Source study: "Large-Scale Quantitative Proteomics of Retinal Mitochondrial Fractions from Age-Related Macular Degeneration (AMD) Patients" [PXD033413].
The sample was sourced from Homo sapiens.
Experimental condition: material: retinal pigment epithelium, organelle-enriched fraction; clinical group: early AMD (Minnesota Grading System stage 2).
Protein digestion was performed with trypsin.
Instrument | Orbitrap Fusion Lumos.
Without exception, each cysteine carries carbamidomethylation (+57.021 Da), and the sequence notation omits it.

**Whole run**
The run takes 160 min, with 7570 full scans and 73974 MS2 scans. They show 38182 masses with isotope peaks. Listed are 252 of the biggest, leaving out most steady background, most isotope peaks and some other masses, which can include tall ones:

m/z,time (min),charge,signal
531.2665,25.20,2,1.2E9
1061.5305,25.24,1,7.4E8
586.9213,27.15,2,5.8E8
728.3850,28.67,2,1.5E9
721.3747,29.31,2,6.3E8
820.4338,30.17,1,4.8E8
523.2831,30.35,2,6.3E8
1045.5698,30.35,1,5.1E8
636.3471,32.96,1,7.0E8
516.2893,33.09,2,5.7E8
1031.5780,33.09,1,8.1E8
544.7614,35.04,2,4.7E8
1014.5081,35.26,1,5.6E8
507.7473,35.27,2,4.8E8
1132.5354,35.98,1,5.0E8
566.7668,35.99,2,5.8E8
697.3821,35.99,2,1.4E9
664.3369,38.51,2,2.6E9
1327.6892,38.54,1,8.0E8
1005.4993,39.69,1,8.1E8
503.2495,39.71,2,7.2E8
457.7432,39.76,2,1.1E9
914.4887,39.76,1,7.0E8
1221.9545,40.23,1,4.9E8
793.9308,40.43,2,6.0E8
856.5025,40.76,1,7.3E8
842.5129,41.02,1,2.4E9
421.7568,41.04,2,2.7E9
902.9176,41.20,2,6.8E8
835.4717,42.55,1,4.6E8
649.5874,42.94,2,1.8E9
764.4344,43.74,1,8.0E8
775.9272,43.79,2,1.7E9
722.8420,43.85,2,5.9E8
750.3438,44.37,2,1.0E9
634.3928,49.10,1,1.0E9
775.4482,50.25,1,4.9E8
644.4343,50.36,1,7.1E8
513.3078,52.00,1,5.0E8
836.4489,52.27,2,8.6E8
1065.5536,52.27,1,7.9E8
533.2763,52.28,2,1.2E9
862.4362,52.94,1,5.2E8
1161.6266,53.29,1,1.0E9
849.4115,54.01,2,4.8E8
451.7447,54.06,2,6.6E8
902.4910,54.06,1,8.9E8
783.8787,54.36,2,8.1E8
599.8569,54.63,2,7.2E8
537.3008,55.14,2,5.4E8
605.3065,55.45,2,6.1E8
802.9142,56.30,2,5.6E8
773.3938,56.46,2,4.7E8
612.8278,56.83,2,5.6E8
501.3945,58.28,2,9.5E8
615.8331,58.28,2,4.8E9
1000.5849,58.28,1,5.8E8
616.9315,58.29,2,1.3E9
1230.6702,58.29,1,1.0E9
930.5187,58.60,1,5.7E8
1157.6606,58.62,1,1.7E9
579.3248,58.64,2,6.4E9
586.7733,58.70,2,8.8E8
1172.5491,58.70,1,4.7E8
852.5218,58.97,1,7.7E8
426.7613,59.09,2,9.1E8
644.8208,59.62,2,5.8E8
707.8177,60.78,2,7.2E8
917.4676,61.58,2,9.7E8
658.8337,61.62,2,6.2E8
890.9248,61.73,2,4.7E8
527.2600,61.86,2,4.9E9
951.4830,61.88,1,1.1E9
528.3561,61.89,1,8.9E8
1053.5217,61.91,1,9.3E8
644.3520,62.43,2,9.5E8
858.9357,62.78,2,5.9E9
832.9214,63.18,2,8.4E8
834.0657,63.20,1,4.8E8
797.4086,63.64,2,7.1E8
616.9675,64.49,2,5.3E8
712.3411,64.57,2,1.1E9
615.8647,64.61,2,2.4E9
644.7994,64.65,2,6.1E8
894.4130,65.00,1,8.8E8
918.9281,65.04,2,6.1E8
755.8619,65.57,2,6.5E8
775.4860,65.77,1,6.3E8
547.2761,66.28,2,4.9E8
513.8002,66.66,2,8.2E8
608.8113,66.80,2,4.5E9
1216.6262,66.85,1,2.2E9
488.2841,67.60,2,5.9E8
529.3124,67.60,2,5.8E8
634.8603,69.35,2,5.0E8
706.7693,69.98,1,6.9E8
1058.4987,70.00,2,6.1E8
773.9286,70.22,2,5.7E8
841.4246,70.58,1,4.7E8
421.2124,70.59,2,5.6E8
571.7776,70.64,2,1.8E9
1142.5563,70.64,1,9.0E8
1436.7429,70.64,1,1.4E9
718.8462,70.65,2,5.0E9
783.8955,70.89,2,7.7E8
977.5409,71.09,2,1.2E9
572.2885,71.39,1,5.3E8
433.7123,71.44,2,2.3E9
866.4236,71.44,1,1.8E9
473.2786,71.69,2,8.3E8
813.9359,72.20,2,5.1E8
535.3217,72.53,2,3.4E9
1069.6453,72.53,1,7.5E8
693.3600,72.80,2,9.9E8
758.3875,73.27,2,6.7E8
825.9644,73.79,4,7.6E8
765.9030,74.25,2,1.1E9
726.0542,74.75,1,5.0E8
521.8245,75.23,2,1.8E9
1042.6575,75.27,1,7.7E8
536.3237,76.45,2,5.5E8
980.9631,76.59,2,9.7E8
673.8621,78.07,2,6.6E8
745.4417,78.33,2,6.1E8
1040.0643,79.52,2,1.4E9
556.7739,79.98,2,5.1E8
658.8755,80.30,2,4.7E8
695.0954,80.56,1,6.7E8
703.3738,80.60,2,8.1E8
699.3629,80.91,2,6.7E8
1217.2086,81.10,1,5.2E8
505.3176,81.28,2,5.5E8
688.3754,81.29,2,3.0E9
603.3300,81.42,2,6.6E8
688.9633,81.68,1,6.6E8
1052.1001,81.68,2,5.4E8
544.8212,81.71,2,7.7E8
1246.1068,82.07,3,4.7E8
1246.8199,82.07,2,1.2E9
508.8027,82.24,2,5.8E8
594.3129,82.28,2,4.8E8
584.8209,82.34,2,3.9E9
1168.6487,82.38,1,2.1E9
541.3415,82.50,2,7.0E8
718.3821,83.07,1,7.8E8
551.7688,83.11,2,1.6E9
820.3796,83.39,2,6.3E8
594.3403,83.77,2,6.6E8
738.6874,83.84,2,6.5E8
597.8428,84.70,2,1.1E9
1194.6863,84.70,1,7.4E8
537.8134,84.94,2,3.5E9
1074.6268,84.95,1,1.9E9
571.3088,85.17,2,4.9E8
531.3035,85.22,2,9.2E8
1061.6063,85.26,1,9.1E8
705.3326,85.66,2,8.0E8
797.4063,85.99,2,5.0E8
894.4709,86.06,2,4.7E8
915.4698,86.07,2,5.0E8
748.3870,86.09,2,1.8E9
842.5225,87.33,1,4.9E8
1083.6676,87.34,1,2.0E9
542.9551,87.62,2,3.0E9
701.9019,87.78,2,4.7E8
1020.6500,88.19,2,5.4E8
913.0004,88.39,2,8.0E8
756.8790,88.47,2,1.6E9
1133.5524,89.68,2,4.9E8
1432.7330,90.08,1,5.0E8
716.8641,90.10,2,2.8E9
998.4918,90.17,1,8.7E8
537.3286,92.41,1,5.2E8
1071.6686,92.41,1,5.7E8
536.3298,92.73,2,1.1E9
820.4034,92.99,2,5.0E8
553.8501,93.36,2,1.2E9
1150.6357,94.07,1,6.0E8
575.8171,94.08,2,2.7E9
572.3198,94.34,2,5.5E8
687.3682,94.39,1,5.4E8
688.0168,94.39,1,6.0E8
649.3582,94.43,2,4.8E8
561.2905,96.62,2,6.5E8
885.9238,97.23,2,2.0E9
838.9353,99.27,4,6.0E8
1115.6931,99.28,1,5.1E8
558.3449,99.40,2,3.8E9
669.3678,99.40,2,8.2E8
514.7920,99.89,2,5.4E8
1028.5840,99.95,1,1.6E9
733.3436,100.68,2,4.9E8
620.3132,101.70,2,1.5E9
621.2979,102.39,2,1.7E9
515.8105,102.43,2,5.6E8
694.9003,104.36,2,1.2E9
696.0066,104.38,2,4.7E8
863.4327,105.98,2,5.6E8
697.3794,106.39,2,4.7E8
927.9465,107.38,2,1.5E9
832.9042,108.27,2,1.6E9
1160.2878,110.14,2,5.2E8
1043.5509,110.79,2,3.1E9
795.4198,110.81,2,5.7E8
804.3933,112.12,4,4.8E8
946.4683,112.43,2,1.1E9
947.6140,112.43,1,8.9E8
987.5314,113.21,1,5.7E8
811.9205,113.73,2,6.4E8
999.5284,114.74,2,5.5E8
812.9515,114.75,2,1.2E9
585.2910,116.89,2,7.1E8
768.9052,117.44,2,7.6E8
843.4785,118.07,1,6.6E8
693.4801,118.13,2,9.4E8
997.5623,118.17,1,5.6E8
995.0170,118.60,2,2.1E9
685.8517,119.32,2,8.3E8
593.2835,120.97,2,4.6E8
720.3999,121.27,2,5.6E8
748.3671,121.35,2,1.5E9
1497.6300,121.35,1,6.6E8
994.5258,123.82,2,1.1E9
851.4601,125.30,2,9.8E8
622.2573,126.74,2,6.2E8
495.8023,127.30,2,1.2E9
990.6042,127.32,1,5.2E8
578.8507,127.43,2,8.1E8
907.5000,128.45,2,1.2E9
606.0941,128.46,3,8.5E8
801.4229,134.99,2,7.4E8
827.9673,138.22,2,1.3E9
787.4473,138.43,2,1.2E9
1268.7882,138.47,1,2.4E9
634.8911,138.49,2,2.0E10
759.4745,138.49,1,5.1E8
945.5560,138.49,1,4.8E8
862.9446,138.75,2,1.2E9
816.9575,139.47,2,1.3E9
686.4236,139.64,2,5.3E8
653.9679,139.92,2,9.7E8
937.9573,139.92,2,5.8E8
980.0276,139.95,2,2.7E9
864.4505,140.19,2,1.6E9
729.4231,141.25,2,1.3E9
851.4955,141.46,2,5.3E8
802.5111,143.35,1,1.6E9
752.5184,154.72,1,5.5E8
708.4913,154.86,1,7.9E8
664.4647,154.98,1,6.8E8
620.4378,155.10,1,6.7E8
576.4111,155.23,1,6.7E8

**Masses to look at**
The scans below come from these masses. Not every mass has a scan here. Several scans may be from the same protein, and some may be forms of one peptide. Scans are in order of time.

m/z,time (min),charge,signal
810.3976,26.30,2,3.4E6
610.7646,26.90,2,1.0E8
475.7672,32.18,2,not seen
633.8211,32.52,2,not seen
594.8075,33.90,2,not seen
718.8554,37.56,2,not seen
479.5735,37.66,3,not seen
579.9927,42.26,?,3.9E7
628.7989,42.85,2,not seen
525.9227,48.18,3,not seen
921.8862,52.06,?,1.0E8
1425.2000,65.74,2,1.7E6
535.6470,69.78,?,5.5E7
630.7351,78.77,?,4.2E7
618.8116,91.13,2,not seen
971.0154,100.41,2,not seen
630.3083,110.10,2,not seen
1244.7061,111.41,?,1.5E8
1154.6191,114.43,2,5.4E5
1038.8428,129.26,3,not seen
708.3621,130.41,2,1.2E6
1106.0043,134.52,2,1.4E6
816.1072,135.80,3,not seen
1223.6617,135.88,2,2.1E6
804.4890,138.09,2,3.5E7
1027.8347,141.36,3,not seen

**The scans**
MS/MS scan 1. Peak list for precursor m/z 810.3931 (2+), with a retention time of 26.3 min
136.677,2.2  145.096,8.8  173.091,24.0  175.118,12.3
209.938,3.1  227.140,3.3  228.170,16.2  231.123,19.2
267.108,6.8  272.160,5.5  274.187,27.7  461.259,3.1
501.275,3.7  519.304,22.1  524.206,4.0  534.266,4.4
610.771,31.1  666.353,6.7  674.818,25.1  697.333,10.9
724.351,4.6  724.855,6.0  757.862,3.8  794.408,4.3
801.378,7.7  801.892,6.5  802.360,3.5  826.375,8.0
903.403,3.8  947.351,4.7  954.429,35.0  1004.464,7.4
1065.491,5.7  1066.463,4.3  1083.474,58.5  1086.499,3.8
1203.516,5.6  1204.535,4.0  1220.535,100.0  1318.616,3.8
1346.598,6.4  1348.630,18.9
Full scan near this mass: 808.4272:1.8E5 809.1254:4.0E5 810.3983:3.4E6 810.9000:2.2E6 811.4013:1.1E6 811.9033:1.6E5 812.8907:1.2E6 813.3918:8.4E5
Identified fragments:
| m/z | ion |
|---|---|
| 145.096 | a2 |
| 173.091 | b2 |
| 175.118 | y1 |
| 228.170 | internal VK |
| 267.108 | internal HE |
| 272.160 | b3 |
| 274.187 | y2 |
| 519.304 | b5-H2O |
| 524.206 | internal HEQE |
| 534.266 | y4 |
| 610.771 | y9²⁺ |
| 666.353 | b6 |
| 674.818 | y10²⁺ |
| 697.333 | y5 |
| 724.351 | y11²⁺ |
| 724.855 | y11²⁺ M+1 |
| 794.408 | b7 |
| 826.375 | y6 |
| 954.429 | y7 |
| 1083.474 | y8 |
| 1203.516 | y9-NH3 |
| 1220.535 | y9 |
| 1346.598 | b11 |
| 1348.630 | y10 |
Call: TAVKHEQEYMEVR [very high]
Protein: Transmembrane emp24 domain-containing protein 2 (TMED2, Q15363)

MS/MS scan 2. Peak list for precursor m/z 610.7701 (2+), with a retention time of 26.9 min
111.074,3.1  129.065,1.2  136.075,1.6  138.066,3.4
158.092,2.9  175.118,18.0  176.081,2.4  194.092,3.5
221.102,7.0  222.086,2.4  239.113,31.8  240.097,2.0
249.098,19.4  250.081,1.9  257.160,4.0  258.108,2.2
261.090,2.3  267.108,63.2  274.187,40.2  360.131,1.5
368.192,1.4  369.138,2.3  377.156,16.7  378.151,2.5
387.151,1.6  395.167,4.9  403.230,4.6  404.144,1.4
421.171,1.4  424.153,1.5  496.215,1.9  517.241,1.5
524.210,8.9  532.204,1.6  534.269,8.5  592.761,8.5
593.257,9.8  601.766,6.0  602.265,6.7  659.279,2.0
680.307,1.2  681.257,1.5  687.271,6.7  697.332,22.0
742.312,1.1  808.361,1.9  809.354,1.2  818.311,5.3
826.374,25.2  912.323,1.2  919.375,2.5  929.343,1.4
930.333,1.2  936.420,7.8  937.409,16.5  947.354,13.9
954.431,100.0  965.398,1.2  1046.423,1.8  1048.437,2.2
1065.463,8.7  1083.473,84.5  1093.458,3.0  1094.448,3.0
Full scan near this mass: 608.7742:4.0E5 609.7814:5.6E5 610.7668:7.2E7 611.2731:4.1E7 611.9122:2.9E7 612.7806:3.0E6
Against scan 1, this peptide measures about 399.25 Da lighter. Shared peaks include scan 1's y1, y2, y4, y5, y6, y7 and y8. Shifted by that mass: that scan's b6 to 267.108 (b2 here), b7 to 395.167 (b3 here), b11 to 947.354 (b7 here).
Identified fragments:
| m/z | ion |
|---|---|
| 136.075 | imm. Y |
| 158.092 | y1-NH3 |
| 175.118 | y1 |
| 239.113 | a2 |
| 240.097 | internal EQ-H2O |
| 249.098 | b2-H2O |
| 257.160 | y2-NH3 |
| 258.108 | internal EQ |
| 261.090 | internal ME |
| 267.108 | b2 |
| 274.187 | y2 |
| 369.138 | internal EQE-H2O |
| 377.156 | b3-H2O |
| 387.151 | internal EQE |
| 395.167 | b3 |
| 403.230 | y3 |
| 421.171 | internal QEY |
| 424.153 | internal EYM |
| 496.215 | a4 |
| 517.241 | y4-NH3 |
| 524.210 | b4 |
| 534.269 | y4 |
| 601.766 | precursor-H2O²⁺ |
| 602.265 | precursor-H2O²⁺ M+1 |
| 659.279 | a5 |
| 680.307 | y5-NH3 |
| 687.271 | b5 |
| 697.332 | y5 |
| 808.361 | y6-H2O |
| 809.354 | y6-NH3 |
| 818.311 | b6 |
| 826.374 | y6 |
| 929.343 | b7-H2O |
| 930.333 | b7-NH3 |
| 936.420 | y7-H2O |
| 937.409 | y7-NH3 |
| 947.354 | b7 |
| 954.431 | y7 |
| 1046.423 | b8 |
| 1065.463 | y8-H2O |
| 1083.473 | y8 |
Call: HEQEYMEVR [very high]
Protein: Transmembrane emp24 domain-containing protein 2 (TMED2, Q15363)

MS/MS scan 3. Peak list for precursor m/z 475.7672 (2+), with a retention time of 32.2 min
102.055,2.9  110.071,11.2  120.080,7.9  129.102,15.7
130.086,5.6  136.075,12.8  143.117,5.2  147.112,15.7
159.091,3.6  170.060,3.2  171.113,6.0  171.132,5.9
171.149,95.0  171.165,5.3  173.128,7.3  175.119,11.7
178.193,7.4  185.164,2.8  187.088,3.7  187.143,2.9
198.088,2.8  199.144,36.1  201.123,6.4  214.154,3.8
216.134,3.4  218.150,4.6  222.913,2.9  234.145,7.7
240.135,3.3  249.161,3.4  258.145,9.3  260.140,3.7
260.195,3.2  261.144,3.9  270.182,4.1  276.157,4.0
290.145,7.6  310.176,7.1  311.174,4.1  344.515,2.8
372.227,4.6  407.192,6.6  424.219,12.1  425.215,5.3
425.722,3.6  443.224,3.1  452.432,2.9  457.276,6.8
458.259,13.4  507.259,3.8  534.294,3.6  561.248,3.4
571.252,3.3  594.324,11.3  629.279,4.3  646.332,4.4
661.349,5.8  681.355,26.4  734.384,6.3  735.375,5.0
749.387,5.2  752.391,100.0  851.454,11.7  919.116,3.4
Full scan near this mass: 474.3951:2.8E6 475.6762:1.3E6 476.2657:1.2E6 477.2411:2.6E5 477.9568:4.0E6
Identified fragments:
| m/z | ion |
|---|---|
| 129.102 | y1-H2O |
| 130.086 | y1-NH3 |
| 136.075 | imm. Y |
| 143.117 | internal VA-CO |
| 147.112 | y1 |
| 171.113 | internal VA |
| 171.149 | a2 |
| 199.144 | b2 |
| 240.135 | internal VAS-H2O |
| 258.145 | internal VAS |
| 270.182 | b3 |
| 310.176 | y2 |
| 407.192 | y3-NH3 |
| 424.219 | y3 |
| 594.324 | y5 |
| 681.355 | y6 |
| 734.384 | y7-H2O |
| 752.391 | y7 |
| 851.454 | y8 |
Call: VVASGLNYK [very high]
Protein: NBAS subunit of NRZ tethering complex (NBAS, A2RRP1)

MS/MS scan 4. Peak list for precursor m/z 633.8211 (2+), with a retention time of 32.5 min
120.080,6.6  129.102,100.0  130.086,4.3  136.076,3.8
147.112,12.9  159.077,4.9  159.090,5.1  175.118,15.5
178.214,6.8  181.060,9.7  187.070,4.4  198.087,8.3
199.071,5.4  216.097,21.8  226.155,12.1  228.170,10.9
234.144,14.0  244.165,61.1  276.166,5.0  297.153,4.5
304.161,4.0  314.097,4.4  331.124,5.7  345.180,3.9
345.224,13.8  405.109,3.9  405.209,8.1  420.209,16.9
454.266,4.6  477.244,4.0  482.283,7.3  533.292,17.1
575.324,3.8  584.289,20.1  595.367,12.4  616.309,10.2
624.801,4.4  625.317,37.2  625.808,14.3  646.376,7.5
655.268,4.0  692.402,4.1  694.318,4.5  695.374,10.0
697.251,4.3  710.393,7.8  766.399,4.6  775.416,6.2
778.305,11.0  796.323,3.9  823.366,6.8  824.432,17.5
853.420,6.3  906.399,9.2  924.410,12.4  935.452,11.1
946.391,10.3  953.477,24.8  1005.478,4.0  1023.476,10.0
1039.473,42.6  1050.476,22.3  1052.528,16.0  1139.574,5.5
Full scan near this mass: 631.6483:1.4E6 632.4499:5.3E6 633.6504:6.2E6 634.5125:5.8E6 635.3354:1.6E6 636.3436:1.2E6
Identified fragments:
| m/z | ion |
|---|---|
| 129.102 | y1-H2O |
| 130.086 | y1-NH3 |
| 136.076 | imm. Y |
| 147.112 | y1 |
| 226.155 | y2-H2O |
| 228.170 | b2 |
| 244.165 | y2 |
| 575.324 | y5 |
| 584.289 | y10²⁺ |
| 625.317 | precursor-NH3²⁺ |
| 823.366 | b7 |
| 853.420 | y7 |
| 906.399 | b8-H2O |
| 924.410 | b8 |
| 1005.478 | b9-H2O |
| 1023.476 | b9 |
| 1039.473 | y9 |
Call: VKGEYDMTVPK [very high]
Protein: Neuroblast differentiation-associated protein AHNAK (AHNAK, Q09666)

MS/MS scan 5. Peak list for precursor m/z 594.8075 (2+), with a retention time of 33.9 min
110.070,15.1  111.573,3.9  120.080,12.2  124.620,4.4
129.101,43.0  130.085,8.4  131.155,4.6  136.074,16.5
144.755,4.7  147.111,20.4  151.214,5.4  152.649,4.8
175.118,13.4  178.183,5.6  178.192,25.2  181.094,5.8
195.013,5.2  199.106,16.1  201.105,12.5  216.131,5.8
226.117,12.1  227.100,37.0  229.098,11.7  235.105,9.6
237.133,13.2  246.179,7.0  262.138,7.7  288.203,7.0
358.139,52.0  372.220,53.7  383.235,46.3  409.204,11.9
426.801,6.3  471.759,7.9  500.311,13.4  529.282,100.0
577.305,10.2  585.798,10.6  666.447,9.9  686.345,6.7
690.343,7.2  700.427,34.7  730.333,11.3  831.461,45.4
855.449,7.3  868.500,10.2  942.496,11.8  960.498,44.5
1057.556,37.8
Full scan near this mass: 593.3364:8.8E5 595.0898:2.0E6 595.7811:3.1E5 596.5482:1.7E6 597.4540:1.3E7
Identified fragments:
| m/z | ion |
|---|---|
| 129.101 | y1-H2O |
| 130.085 | y1-NH3 |
| 147.111 | y1 |
| 199.106 | internal PE-CO |
| 201.105 | a2 |
| 226.117 | internal PQ |
| 227.100 | internal PE |
| 229.098 | b2 |
| 358.139 | b3 |
| 372.220 | y3 |
| 500.311 | y4 |
| 529.282 | y9²⁺ |
| 585.798 | precursor-H2O²⁺ |
| 686.345 | internal PEMSIK |
| 700.427 | y6 |
| 831.461 | y7 |
| 942.496 | y8-H2O |
| 960.498 | y8 |
| 1057.556 | y9 |
Call: MPEMSIKPQK [very high]
Protein: Neuroblast differentiation-associated protein AHNAK (AHNAK, Q09666)

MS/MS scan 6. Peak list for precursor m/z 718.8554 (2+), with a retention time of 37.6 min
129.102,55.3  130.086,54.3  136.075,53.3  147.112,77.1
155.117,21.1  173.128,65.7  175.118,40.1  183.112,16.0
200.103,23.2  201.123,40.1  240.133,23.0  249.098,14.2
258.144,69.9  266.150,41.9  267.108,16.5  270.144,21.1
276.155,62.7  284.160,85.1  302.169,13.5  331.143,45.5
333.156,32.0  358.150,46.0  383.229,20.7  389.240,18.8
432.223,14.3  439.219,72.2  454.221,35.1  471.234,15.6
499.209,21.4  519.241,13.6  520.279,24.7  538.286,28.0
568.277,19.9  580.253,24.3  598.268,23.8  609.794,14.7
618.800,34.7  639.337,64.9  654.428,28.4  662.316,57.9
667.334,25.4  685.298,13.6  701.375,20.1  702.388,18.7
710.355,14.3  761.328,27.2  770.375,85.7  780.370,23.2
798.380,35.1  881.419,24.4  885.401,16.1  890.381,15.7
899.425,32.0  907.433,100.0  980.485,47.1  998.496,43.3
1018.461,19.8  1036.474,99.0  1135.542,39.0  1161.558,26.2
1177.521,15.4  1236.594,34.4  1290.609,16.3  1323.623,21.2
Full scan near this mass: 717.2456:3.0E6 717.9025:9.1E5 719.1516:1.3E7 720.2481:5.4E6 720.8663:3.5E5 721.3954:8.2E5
Identified fragments:
| m/z | ion |
|---|---|
| 129.102 | y1-H2O |
| 130.086 | y1-NH3 |
| 136.075 | imm. Y |
| 147.112 | y1 |
| 173.128 | a2 |
| 183.112 | b2-H2O |
| 201.123 | b2 |
| 249.098 | internal EH-H2O |
| 258.144 | y2-H2O |
| 267.108 | internal EH |
| 276.155 | y2 |
| 284.160 | b3-H2O |
| 302.169 | b3 |
| 383.229 | b4-H2O |
| 439.219 | y3 |
| 454.221 | y7²⁺ |
| 520.279 | y4-H2O |
| 538.286 | y4 |
| 568.277 | y9²⁺ |
| 609.794 | y10-H2O²⁺ |
| 618.800 | y10²⁺ |
| 639.337 | y5 |
| 662.316 | y11²⁺ |
| 667.334 | b6 |
| 770.375 | y6 |
| 780.370 | b7-H2O |
| 798.380 | b7 |
| 881.419 | b8-H2O |
| 899.425 | b8 |
| 907.433 | y7 |
| 980.485 | b9-H2O |
| 998.496 | b9 |
| 1018.461 | y8-H2O |
| 1036.474 | y8 |
| 1135.542 | y9 |
| 1161.558 | b10 |
| 1236.594 | y10 |
| 1290.609 | b11 |
| 1323.623 | y11 |
Call: LSTVEHMTVYEK [very high]
Protein: Glycerophosphocholine cholinephosphodiesterase ENPP6 (ENPP6, Q6UWR7)

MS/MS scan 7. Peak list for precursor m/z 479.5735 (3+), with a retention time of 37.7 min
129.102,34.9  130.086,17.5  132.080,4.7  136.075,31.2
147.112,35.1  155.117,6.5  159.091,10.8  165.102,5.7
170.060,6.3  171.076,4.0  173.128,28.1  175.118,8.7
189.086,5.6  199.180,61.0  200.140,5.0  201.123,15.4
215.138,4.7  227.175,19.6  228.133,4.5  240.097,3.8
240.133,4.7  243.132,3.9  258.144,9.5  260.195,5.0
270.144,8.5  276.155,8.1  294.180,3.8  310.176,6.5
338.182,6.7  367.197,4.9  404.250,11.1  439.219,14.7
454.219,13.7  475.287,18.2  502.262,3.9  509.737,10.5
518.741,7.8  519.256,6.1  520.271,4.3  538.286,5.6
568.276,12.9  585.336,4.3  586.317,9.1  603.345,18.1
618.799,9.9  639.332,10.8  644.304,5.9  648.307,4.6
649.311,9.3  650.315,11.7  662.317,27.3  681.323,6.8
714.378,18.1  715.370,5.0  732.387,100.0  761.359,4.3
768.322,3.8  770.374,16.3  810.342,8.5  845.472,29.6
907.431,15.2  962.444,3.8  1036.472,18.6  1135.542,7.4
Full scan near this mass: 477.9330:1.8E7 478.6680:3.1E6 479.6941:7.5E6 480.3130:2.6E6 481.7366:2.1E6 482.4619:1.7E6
The same neutral mass as scan 6, in a different charge state and at about the same time. The peaks in common include that scan's y6, y7, y7²⁺, y8, y9, y9²⁺, y10²⁺ and y11²⁺.
Identified fragments:
| m/z | ion |
|---|---|
| 129.102 | y1-H2O |
| 130.086 | y1-NH3 |
| 136.075 | imm. Y |
| 147.112 | y1 |
| 173.128 | a2 |
| 201.123 | b2 |
| 258.144 | y2-H2O |
| 276.155 | y2 |
| 439.219 | y3 |
| 454.219 | y7²⁺ |
| 509.737 | y8-H2O²⁺ |
| 518.741 | y8²⁺ |
| 520.271 | y4-H2O |
| 538.286 | y4 |
| 568.276 | y9²⁺ |
| 618.799 | y10²⁺ |
| 639.332 | y5 |
| 662.317 | y11²⁺ |
| 770.374 | y6 |
| 907.431 | y7 |
| 1036.472 | y8 |
| 1135.542 | y9 |
Call: LSTVEHMTVYEK [very high]
Protein: Glycerophosphocholine cholinephosphodiesterase ENPP6 (ENPP6, Q6UWR7)

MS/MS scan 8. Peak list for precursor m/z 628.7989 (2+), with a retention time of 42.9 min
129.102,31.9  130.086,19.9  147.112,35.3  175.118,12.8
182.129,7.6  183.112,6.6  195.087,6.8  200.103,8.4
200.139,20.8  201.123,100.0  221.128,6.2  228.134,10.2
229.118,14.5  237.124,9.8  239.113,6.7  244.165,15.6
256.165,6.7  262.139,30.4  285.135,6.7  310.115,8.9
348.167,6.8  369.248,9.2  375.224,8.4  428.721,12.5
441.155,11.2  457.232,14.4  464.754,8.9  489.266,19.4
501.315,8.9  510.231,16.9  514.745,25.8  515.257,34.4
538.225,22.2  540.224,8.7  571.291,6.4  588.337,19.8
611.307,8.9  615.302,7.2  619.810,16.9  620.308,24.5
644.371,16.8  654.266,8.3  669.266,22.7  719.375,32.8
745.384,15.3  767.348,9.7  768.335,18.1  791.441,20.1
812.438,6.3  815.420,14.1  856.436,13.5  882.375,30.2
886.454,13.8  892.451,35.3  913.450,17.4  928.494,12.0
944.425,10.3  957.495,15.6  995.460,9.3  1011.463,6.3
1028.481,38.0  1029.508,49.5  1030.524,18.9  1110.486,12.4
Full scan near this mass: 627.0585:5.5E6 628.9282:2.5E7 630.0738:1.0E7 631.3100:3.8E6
Identified fragments:
| m/z | ion |
|---|---|
| 129.102 | y1-H2O |
| 130.086 | y1-NH3 |
| 147.112 | y1 |
| 195.087 | internal GH |
| 200.139 | internal NL-CO |
| 201.123 | a2 |
| 228.134 | internal NL |
| 229.118 | b2 |
| 262.139 | y2 |
| 310.115 | internal DGH |
| 375.224 | y3 |
| 428.721 | y7²⁺ |
| 441.155 | internal DGHM |
| 457.232 | y8²⁺ |
| 489.266 | y4 |
| 510.231 | a5 |
| 514.745 | y9²⁺ |
| 538.225 | b5 |
| 571.291 | y10²⁺ |
| 588.337 | y5 |
| 669.266 | b6 |
| 719.375 | y6 |
| 768.335 | b7 |
| 856.436 | y7 |
| 882.375 | b8 |
| 913.450 | y8 |
| 995.460 | b9 |
| 1011.463 | y9-NH3 |
| 1028.481 | y9 |
| 1110.486 | b10 |
Call: DIDGHMVNLDK [very high]
Protein: Phospholipid hydroperoxide glutathione peroxidase GPX4 (GPX4, P36969)

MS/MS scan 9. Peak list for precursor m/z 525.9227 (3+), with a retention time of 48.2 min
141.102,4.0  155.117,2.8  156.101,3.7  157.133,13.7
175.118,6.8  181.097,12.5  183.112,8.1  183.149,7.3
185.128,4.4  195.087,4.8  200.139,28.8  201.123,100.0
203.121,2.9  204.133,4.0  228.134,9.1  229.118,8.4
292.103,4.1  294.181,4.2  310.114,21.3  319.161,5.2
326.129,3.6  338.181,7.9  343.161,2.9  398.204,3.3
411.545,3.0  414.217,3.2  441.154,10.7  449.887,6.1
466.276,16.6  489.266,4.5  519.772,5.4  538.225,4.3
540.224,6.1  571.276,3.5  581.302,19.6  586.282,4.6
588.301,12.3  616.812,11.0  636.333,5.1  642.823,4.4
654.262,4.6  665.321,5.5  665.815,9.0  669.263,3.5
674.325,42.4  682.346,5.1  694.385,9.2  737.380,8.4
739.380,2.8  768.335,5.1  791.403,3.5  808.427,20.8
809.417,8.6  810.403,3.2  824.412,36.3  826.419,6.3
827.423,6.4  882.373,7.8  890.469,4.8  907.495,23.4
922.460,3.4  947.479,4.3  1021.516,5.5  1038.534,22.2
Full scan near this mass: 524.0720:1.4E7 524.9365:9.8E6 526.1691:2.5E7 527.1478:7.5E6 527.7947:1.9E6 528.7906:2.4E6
Against scan 8, the neutral mass is about 319.16 Da heavier. Shared peaks include scan 8's b2, b5, b6, b7 and b8. Moved by the same mass: scan 8's y1 to 466.276 (y3 here), y2 to 581.302 (y4 here), y3 to 694.385 (y5 here), y4 to 808.427 (y6 here), y5 to 907.495 (y7 here).
Identified fragments:
| m/z | ion |
|---|---|
| 175.118 | y1 |
| 195.087 | internal GH |
| 200.139 | internal NL-CO |
| 201.123 | a2 |
| 228.134 | internal NL |
| 229.118 | b2 |
| 310.114 | internal DGH |
| 326.129 | internal GHM |
| 338.181 | y2 |
| 343.161 | internal NLD |
| 411.545 | y10³⁺ |
| 441.154 | internal DGHM |
| 449.887 | y11³⁺ |
| 466.276 | y3 |
| 519.772 | y8²⁺ |
| 538.225 | b5 |
| 581.302 | y4 |
| 588.301 | y9²⁺ |
| 616.812 | y10²⁺ |
| 665.321 | y11-H2O²⁺ |
| 665.815 | y11-NH3²⁺ |
| 669.263 | b6 |
| 674.325 | y11²⁺ |
| 694.385 | y5 |
| 768.335 | b7 |
| 791.403 | y6-NH3 |
| 808.427 | y6 |
| 882.373 | b8 |
| 890.469 | y7-NH3 |
| 907.495 | y7 |
| 1021.516 | y8-NH3 |
| 1038.534 | y8 |
Call: DIDGHMVNLDKYR [very high]
Protein: Phospholipid hydroperoxide glutathione peroxidase GPX4 (GPX4, P36969)

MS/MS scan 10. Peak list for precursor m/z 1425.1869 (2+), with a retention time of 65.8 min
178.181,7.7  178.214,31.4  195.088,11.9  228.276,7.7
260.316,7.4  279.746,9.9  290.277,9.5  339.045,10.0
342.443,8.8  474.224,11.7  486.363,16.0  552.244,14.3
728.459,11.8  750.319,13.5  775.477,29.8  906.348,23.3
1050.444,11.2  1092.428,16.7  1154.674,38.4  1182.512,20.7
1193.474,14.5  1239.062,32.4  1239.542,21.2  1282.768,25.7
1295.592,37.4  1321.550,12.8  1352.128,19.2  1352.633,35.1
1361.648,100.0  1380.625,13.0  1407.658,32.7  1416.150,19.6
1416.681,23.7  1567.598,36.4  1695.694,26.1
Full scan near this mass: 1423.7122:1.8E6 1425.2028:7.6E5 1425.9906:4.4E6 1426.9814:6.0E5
Identified fragments:
| m/z | ion |
|---|---|
| 195.088 | b2 |
| 486.363 | y4 |
| 552.244 | b5 |
| 728.459 | y6 |
| 906.348 | b8 |
| 1092.428 | b9 |
| 1154.674 | y10 |
| 1182.512 | b20²⁺ |
| 1193.474 | b10 |
| 1239.062 | b21²⁺ |
| 1282.768 | y11 |
| 1295.592 | b22²⁺ |
| 1352.128 | b23²⁺ |
| 1352.633 | b23²⁺ M+1 |
| 1416.681 | precursor-NH3²⁺ |
| 1567.598 | b13 |
| 1695.694 | b14 |
Call: GHIEDCGHWTQMDKPTEVNQILIK [very high]
Protein: Bifunctional epoxide hydrolase 2 (EPHX2, P34913)

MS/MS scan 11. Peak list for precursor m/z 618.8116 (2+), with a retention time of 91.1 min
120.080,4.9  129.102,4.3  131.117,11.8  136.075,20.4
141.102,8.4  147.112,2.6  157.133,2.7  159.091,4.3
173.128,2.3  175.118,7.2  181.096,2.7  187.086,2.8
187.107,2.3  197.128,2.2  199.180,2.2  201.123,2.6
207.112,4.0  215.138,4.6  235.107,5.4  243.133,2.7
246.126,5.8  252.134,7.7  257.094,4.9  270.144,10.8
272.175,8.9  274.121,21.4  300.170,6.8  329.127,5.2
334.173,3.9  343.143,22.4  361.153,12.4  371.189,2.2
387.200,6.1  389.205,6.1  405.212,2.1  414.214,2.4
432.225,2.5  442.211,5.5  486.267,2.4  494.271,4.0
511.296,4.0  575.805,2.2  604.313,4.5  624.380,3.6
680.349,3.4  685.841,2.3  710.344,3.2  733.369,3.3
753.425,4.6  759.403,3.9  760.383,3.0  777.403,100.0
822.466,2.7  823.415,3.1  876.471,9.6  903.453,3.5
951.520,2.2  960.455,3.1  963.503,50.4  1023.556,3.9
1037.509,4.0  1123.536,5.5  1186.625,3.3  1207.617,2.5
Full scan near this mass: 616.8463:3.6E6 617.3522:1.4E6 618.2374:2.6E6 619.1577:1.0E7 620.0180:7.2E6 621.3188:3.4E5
Identified fragments:
| m/z | ion |
|---|---|
| 120.080 | imm. F |
| 159.091 | imm. W |
| 175.118 | y1 |
| 187.107 | internal SV |
| 197.128 | internal VP |
| 246.126 | a2 |
| 274.121 | b2 |
| 343.143 | b3-H2O |
| 361.153 | b3 |
| 389.205 | y6²⁺ |
| 442.211 | b4-H2O |
| 494.271 | y4 |
| 680.349 | y5 |
| 760.383 | y6-NH3 |
| 777.403 | y6 |
| 876.471 | y7 |
| 963.503 | y8 |
| 1123.536 | y9 |
Call: LCSVPWTAFR [very high]
Protein: Leucine-rich repeat, immunoglobulin-like domain and transmembrane domain-containing protein 2 (LRIT2, A6NDA9)

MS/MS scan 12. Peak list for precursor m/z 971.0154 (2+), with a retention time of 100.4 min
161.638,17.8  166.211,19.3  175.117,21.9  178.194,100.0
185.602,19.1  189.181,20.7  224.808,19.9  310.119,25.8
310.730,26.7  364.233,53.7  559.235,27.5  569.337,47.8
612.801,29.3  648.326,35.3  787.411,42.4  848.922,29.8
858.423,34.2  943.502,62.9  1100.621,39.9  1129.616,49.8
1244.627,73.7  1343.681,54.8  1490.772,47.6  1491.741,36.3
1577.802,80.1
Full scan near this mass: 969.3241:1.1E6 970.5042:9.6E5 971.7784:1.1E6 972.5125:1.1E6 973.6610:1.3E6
Identified fragments:
| m/z | ion |
|---|---|
| 175.117 | y1 |
| 364.233 | b3 |
| 569.337 | y5 |
| 787.411 | y7 |
| 848.922 | y16-H2O²⁺ |
| 943.502 | y9 |
| 1129.616 | y11 |
| 1244.627 | y12 |
| 1343.681 | y13 |
| 1490.772 | y14 |
| 1577.802 | y15 |
Call: LLHSFVDSVGVMSPPLSR [very high]
Protein: Sterol regulatory element-binding protein 2 (SREBF2, Q12772)

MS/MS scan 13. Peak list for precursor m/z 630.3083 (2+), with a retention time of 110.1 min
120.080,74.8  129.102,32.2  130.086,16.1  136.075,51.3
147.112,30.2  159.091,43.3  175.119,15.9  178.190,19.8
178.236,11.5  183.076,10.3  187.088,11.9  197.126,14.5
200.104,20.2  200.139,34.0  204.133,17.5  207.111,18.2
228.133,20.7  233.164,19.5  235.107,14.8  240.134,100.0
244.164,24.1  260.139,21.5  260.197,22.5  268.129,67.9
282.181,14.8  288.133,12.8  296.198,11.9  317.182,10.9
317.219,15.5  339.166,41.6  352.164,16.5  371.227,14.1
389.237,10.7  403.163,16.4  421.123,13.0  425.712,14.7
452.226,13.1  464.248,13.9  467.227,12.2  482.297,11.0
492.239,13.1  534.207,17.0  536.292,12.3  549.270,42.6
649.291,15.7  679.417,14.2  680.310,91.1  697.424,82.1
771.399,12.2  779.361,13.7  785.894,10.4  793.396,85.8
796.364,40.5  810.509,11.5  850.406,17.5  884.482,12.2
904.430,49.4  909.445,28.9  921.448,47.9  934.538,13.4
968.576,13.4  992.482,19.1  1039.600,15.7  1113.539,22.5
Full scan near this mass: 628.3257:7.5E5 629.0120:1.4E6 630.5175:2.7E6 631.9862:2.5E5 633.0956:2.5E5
Identified fragments:
| m/z | ion |
|---|---|
| 129.102 | y1-H2O |
| 130.086 | y1-NH3 |
| 147.112 | y1 |
| 200.104 | internal AQ |
| 240.134 | a3 |
| 260.197 | y2 |
| 268.129 | b3 |
| 339.166 | b4 |
| 371.227 | y3-H2O |
| 389.237 | y3 |
| 403.163 | internal CEL |
| 421.123 | internal MCE |
| 452.226 | y7-H2O²⁺ |
| 467.227 | b5 |
| 534.207 | internal LMCE |
| 549.270 | y4 |
| 680.310 | y5 |
| 793.396 | y6 |
| 904.430 | y7-NH3 |
| 921.448 | y7 |
| 992.482 | y8 |
Call: D[Dehydrated]GLAQLMCELK [high]
Protein: Bifunctional epoxide hydrolase 2 (EPHX2, P34913)

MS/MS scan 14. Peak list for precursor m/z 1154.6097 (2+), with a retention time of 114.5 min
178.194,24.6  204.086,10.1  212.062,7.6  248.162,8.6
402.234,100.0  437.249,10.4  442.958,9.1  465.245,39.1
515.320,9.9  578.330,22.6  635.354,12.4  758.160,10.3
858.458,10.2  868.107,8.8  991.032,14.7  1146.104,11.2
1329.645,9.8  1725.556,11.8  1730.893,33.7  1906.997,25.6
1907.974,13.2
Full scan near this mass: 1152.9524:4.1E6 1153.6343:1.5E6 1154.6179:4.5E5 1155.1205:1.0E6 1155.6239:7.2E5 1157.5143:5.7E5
Identified fragments:
| m/z | ion |
|---|---|
| 248.162 | y2 |
| 402.234 | y4 |
| 437.249 | a4 |
| 465.245 | b4 |
| 515.320 | y5 |
| 578.330 | b5 |
| 635.354 | b6 |
| 858.458 | y8 |
| 991.032 | y19²⁺ |
| 1146.104 | precursor-NH3²⁺ |
| 1730.893 | y17 |
| 1906.997 | b18 |
Call: EVVHIGPGINTYAVDDLLPGTK [high]
Protein: Leucine-rich repeat, immunoglobulin-like domain and transmembrane domain-containing protein 2 (LRIT2, A6NDA9)

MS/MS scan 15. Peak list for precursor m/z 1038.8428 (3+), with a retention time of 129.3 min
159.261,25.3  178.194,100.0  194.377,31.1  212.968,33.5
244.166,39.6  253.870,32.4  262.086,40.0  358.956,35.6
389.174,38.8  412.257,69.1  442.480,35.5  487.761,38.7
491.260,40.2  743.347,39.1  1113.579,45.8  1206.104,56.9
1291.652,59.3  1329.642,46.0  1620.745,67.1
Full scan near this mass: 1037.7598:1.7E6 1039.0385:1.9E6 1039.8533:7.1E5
Identified fragments:
| m/z | ion |
|---|---|
| 262.086 | b2 |
| 491.260 | y4 |
| 743.347 | y6 |
| 1113.579 | y10 |
| 1291.652 | y24²⁺ |
Call: M[Oxidation]NGTLTAVESFLTIHSGPEGLSIHDGTWK [low]
Protein: Saccharopine dehydrogenase-like oxidoreductase (SCCPDH, Q8NBX0), if the peptide is right

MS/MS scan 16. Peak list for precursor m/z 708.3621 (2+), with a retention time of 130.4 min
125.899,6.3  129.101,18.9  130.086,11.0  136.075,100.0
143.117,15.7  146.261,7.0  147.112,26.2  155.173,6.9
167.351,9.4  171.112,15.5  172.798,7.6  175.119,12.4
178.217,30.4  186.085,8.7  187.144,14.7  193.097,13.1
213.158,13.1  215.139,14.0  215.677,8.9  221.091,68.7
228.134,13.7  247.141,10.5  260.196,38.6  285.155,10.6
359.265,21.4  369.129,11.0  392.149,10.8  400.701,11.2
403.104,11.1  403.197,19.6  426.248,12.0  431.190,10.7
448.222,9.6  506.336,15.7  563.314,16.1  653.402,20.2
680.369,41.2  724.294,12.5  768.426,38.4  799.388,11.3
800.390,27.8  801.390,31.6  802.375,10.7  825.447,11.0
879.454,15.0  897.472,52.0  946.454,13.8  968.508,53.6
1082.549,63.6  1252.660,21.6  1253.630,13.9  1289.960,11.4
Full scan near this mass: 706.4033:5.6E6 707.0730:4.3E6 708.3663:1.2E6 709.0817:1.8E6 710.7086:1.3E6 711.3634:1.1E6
Identified fragments:
| m/z | ion |
|---|---|
| 129.101 | y1-H2O |
| 130.086 | y1-NH3 |
| 136.075 | imm. Y |
| 143.117 | internal GL-CO |
| 147.112 | y1 |
| 171.112 | internal GL |
| 193.097 | a2 |
| 213.158 | internal VL |
| 221.091 | b2 |
| 228.134 | internal LN |
| 260.196 | y2 |
| 285.155 | internal GLN |
| 359.265 | y3 |
| 431.190 | b4-NH3 |
| 448.222 | b4 |
| 506.336 | y4 |
| 653.402 | y5 |
| 768.426 | y6 |
| 879.454 | y7-H2O |
| 897.472 | y7 |
| 968.508 | y8 |
| 1082.549 | y9 |
| 1252.660 | y11 |
Call: YGLNAEDFFVLK [very high]
Protein: N-acyl-phosphatidylethanolamine-hydrolyzing phospholipase D (NAPEPLD, Q6IQ20)

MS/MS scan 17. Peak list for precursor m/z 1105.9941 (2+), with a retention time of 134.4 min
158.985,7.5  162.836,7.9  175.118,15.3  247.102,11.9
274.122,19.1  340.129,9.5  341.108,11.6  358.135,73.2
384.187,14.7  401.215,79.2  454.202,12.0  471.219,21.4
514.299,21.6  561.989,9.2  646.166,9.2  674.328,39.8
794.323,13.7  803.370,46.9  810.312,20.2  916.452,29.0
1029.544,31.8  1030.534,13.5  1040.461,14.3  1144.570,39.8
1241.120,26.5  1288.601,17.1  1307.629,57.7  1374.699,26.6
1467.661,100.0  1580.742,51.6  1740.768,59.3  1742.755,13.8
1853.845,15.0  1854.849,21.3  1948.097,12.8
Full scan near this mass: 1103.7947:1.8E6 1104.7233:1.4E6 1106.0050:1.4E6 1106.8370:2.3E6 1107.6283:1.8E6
Identified fragments:
| m/z | ion |
|---|---|
| 175.118 | y1 |
| 274.122 | internal LC |
| 340.129 | b3-H2O |
| 341.108 | b3-NH3 |
| 358.135 | b3 |
| 384.187 | y3-NH3 |
| 401.215 | y3 |
| 471.219 | b4 |
| 514.299 | y4 |
| 674.328 | y5 |
| 803.370 | y6 |
| 916.452 | y7 |
| 1029.544 | y8 |
| 1040.461 | y16-NH3²⁺ |
| 1144.570 | y9 |
| 1307.629 | y10 |
| 1467.661 | y11 |
| 1580.742 | y12 |
| 1740.768 | y13 |
| 1853.845 | y14 |
| 1854.849 | y14 M+1 |
Call: NDQLCLCYDLLECLPER [very high]
Protein: NBAS subunit of NRZ tethering complex (NBAS, A2RRP1)

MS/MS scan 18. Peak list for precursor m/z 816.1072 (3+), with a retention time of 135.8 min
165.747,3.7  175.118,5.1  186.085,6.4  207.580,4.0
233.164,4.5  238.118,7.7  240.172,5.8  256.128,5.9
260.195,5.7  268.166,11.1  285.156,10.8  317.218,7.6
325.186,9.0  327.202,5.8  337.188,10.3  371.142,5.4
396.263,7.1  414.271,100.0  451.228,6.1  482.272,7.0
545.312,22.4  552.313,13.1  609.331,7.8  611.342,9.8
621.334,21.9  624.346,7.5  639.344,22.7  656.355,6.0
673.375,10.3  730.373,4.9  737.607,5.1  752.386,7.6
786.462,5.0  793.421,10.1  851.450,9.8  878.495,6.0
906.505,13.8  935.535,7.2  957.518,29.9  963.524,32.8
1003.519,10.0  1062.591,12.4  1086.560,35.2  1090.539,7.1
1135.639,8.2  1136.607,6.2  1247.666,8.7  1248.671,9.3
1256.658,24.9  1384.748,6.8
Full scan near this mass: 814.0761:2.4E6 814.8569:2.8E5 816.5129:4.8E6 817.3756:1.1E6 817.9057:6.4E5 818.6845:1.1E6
Identified fragments:
| m/z | ion |
|---|---|
| 186.085 | internal QG |
| 238.118 | b3-H2O |
| 256.128 | b3 |
| 260.195 | y2 |
| 268.166 | internal GLP |
| 285.156 | internal GVQ |
| 317.218 | y3 |
| 325.186 | internal GGLP |
| 327.202 | internal GIGV |
| 337.188 | y6²⁺ |
| 396.263 | y4-H2O |
| 414.271 | y4 |
| 451.228 | b6-H2O |
| 545.312 | y5 |
| 552.313 | internal PGIGVQ |
| 621.334 | b8-H2O |
| 639.344 | b8 |
| 673.375 | y6 |
| 786.462 | y7 |
| 793.421 | b10 |
| 906.505 | b11 |
| 935.535 | a12 |
| 957.518 | y9 |
| 963.524 | b12 |
| 1062.591 | b13 |
| 1086.560 | y10 |
| 1247.666 | b15 |
| 1248.671 | b15 M+1 |
| 1256.658 | y12 |
Call: GPTVGGGLPGIGVQGLEGNLQMPGIK [very high]
Protein: Neuroblast differentiation-associated protein AHNAK (AHNAK, Q09666)

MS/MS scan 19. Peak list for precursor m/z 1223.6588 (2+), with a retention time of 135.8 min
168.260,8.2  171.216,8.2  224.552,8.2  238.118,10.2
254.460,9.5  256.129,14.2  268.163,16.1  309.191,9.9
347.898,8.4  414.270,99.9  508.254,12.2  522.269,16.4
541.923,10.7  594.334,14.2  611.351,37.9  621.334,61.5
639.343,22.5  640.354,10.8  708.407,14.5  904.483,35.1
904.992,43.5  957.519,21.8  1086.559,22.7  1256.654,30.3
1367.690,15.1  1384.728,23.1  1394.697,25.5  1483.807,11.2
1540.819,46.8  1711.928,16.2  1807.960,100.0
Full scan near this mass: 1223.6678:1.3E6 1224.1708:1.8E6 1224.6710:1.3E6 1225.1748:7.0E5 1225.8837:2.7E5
Same neutral mass as scan 18, in a different charge state and at about the same time. The peaks in common include scan 18's b3, b8, y4, y9, y10 and y12.
Identified fragments:
| m/z | ion |
|---|---|
| 238.118 | b3-H2O |
| 256.129 | b3 |
| 268.163 | internal GLP |
| 414.270 | y4 |
| 508.254 | b7-H2O |
| 611.351 | a8 |
| 621.334 | b8-H2O |
| 639.343 | b8 |
| 904.483 | y18²⁺ |
| 904.992 | y18²⁺ M+1 |
| 957.519 | y9 |
| 1086.559 | y10 |
| 1256.654 | y12 |
| 1367.690 | y13-NH3 |
| 1384.728 | y13 |
| 1483.807 | y14 |
| 1540.819 | y15 |
| 1807.960 | y18 |
Call: GPTVGGGLPGIGVQGLEGNLQMPGIK [high]
Protein: Neuroblast differentiation-associated protein AHNAK (AHNAK, Q09666)

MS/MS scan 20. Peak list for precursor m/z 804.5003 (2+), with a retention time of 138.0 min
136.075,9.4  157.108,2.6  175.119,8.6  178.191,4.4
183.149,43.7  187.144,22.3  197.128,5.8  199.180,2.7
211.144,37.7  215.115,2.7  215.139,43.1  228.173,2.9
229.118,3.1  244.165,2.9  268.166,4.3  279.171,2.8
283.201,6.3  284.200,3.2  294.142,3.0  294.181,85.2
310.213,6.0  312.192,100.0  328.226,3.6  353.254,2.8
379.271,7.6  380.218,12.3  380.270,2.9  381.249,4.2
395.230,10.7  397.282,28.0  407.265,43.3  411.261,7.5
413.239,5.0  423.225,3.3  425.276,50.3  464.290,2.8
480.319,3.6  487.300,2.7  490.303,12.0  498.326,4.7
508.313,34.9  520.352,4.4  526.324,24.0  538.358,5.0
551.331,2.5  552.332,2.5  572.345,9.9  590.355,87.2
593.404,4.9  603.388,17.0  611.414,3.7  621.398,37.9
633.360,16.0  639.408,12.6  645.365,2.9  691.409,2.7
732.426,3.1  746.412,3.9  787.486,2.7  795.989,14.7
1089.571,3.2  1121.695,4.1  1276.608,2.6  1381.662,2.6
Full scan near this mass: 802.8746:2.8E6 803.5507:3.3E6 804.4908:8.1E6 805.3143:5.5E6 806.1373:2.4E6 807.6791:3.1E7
Identified fragments:
| m/z | ion |
|---|---|
| 157.108 | y1-H2O |
| 175.119 | y1 |
| 487.300 | y4 |
| 795.989 | precursor-NH3²⁺ |
| 1121.695 | b10 |
Call: RGQVLILLVEQALR [low]
Protein: NBAS subunit of NRZ tethering complex (NBAS, A2RRP1), if the peptide is right

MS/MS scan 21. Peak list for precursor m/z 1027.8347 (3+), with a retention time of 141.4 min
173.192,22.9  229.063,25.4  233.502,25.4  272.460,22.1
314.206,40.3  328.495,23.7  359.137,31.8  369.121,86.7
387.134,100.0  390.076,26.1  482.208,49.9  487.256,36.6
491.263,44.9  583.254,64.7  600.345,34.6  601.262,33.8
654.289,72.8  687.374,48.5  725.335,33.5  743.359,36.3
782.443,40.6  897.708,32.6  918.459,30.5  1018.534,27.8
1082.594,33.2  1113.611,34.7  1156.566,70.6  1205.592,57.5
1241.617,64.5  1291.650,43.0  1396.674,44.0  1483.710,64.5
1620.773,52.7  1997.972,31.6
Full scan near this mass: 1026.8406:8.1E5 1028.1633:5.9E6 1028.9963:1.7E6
Identified fragments:
| m/z | ion |
|---|---|
| 229.063 | b2 |
| 314.206 | internal LSI |
| 359.137 | a4 |
| 369.121 | b4-H2O |
| 387.134 | b4 |
| 482.208 | b5-H2O |
| 491.263 | y4 |
| 583.254 | b6-H2O |
| 601.262 | b6 |
| 654.289 | b7-H2O |
| 725.335 | y6-H2O |
| 743.359 | y6 |
| 1205.592 | y22²⁺ |
| 1291.650 | y24²⁺ |
| 1396.674 | y13 |
| 1483.710 | y14 |
| 1620.773 | y15 |
Call: MN[Ammonia-loss]GTLTAVESFLTIHSGPEGLSIHDGTWK [low]
Protein: Saccharopine dehydrogenase-like oxidoreductase (SCCPDH, Q8NBX0), if the peptide is right

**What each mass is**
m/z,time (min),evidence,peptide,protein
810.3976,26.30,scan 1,TAVKHEQEYMEVR,TMED2
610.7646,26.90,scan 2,HEQEYMEVR,TMED2
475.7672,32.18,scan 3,VVASGLNYK,NBAS
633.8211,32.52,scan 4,VKGEYDMTVPK,AHNAK
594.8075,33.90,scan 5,MPEMSIKPQK,AHNAK
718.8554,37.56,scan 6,LSTVEHMTVYEK,ENPP6
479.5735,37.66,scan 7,LSTVEHMTVYEK,ENPP6
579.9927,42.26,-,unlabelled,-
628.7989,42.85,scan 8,DIDGHMVNLDK,GPX4
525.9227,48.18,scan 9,DIDGHMVNLDKYR,GPX4
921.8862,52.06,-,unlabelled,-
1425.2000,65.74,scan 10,GHIEDCGHWTQMDKPTEVNQILIK,EPHX2
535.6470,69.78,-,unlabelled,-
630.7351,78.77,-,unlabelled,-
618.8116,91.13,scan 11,LCSVPWTAFR,LRIT2
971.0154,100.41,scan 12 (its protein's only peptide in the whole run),LLHSFVDSVGVMSPPLSR,SREBF2 (rests on one peptide)
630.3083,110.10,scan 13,D[Dehydrated]GLAQLMCELK,EPHX2
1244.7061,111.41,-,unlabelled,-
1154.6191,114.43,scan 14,EVVHIGPGINTYAVDDLLPGTK,LRIT2
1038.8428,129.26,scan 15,M[Oxidation]NGTLTAVESFLTIHSGPEGLSIHDGTWK (uncertain),"SCCPDH, if the peptide is right"
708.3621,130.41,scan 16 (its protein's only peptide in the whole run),YGLNAEDFFVLK,NAPEPLD (rests on one peptide)
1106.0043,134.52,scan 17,NDQLCLCYDLLECLPER,NBAS
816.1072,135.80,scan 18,GPTVGGGLPGIGVQGLEGNLQMPGIK,AHNAK
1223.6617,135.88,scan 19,GPTVGGGLPGIGVQGLEGNLQMPGIK,AHNAK
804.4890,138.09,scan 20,RGQVLILLVEQALR (only a guess),"NBAS, if the peptide is right"
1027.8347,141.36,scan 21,MN[Ammonia-loss]GTLTAVESFLTIHSGPEGLSIHDGTWK (only a guess),"SCCPDH, if the peptide is right"

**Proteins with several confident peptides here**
- Scans 1 and 2: 2 peptides of Transmembrane emp24 domain-containing protein 2 (TMED2, Q15363). These scans cover residues 142-154 of its 201 residues.
- Scans 3 and 17: 2 peptides of NBAS subunit of NRZ tethering complex (NBAS, A2RRP1). These scans cover residues 1005-1021 and 1793-1801 of its 2371 residues. Scan 20 may belong here too.
- Scans 4, 5, 18 and 19: 3 peptides of Neuroblast differentiation-associated protein AHNAK (AHNAK, Q09666). These scans cover residues 960-970, 1441-1450 and 5473-5498 of its 5890 residues.
- Scans 8 and 9: 2 peptides of Phospholipid hydroperoxide glutathione peroxidase GPX4 (GPX4, P36969). These scans cover residues 48-60 of its 197 residues.
- Scans 10 and 13: 2 peptides of Bifunctional epoxide hydrolase 2 (EPHX2, P34913). These scans cover residues 134-144 and 517-540 of its 555 residues.
- Scans 11 and 14: 2 peptides of Leucine-rich repeat, immunoglobulin-like domain and transmembrane domain-containing protein 2 (LRIT2, A6NDA9). These scans cover residues 115-124 and 407-428 of its 550 residues.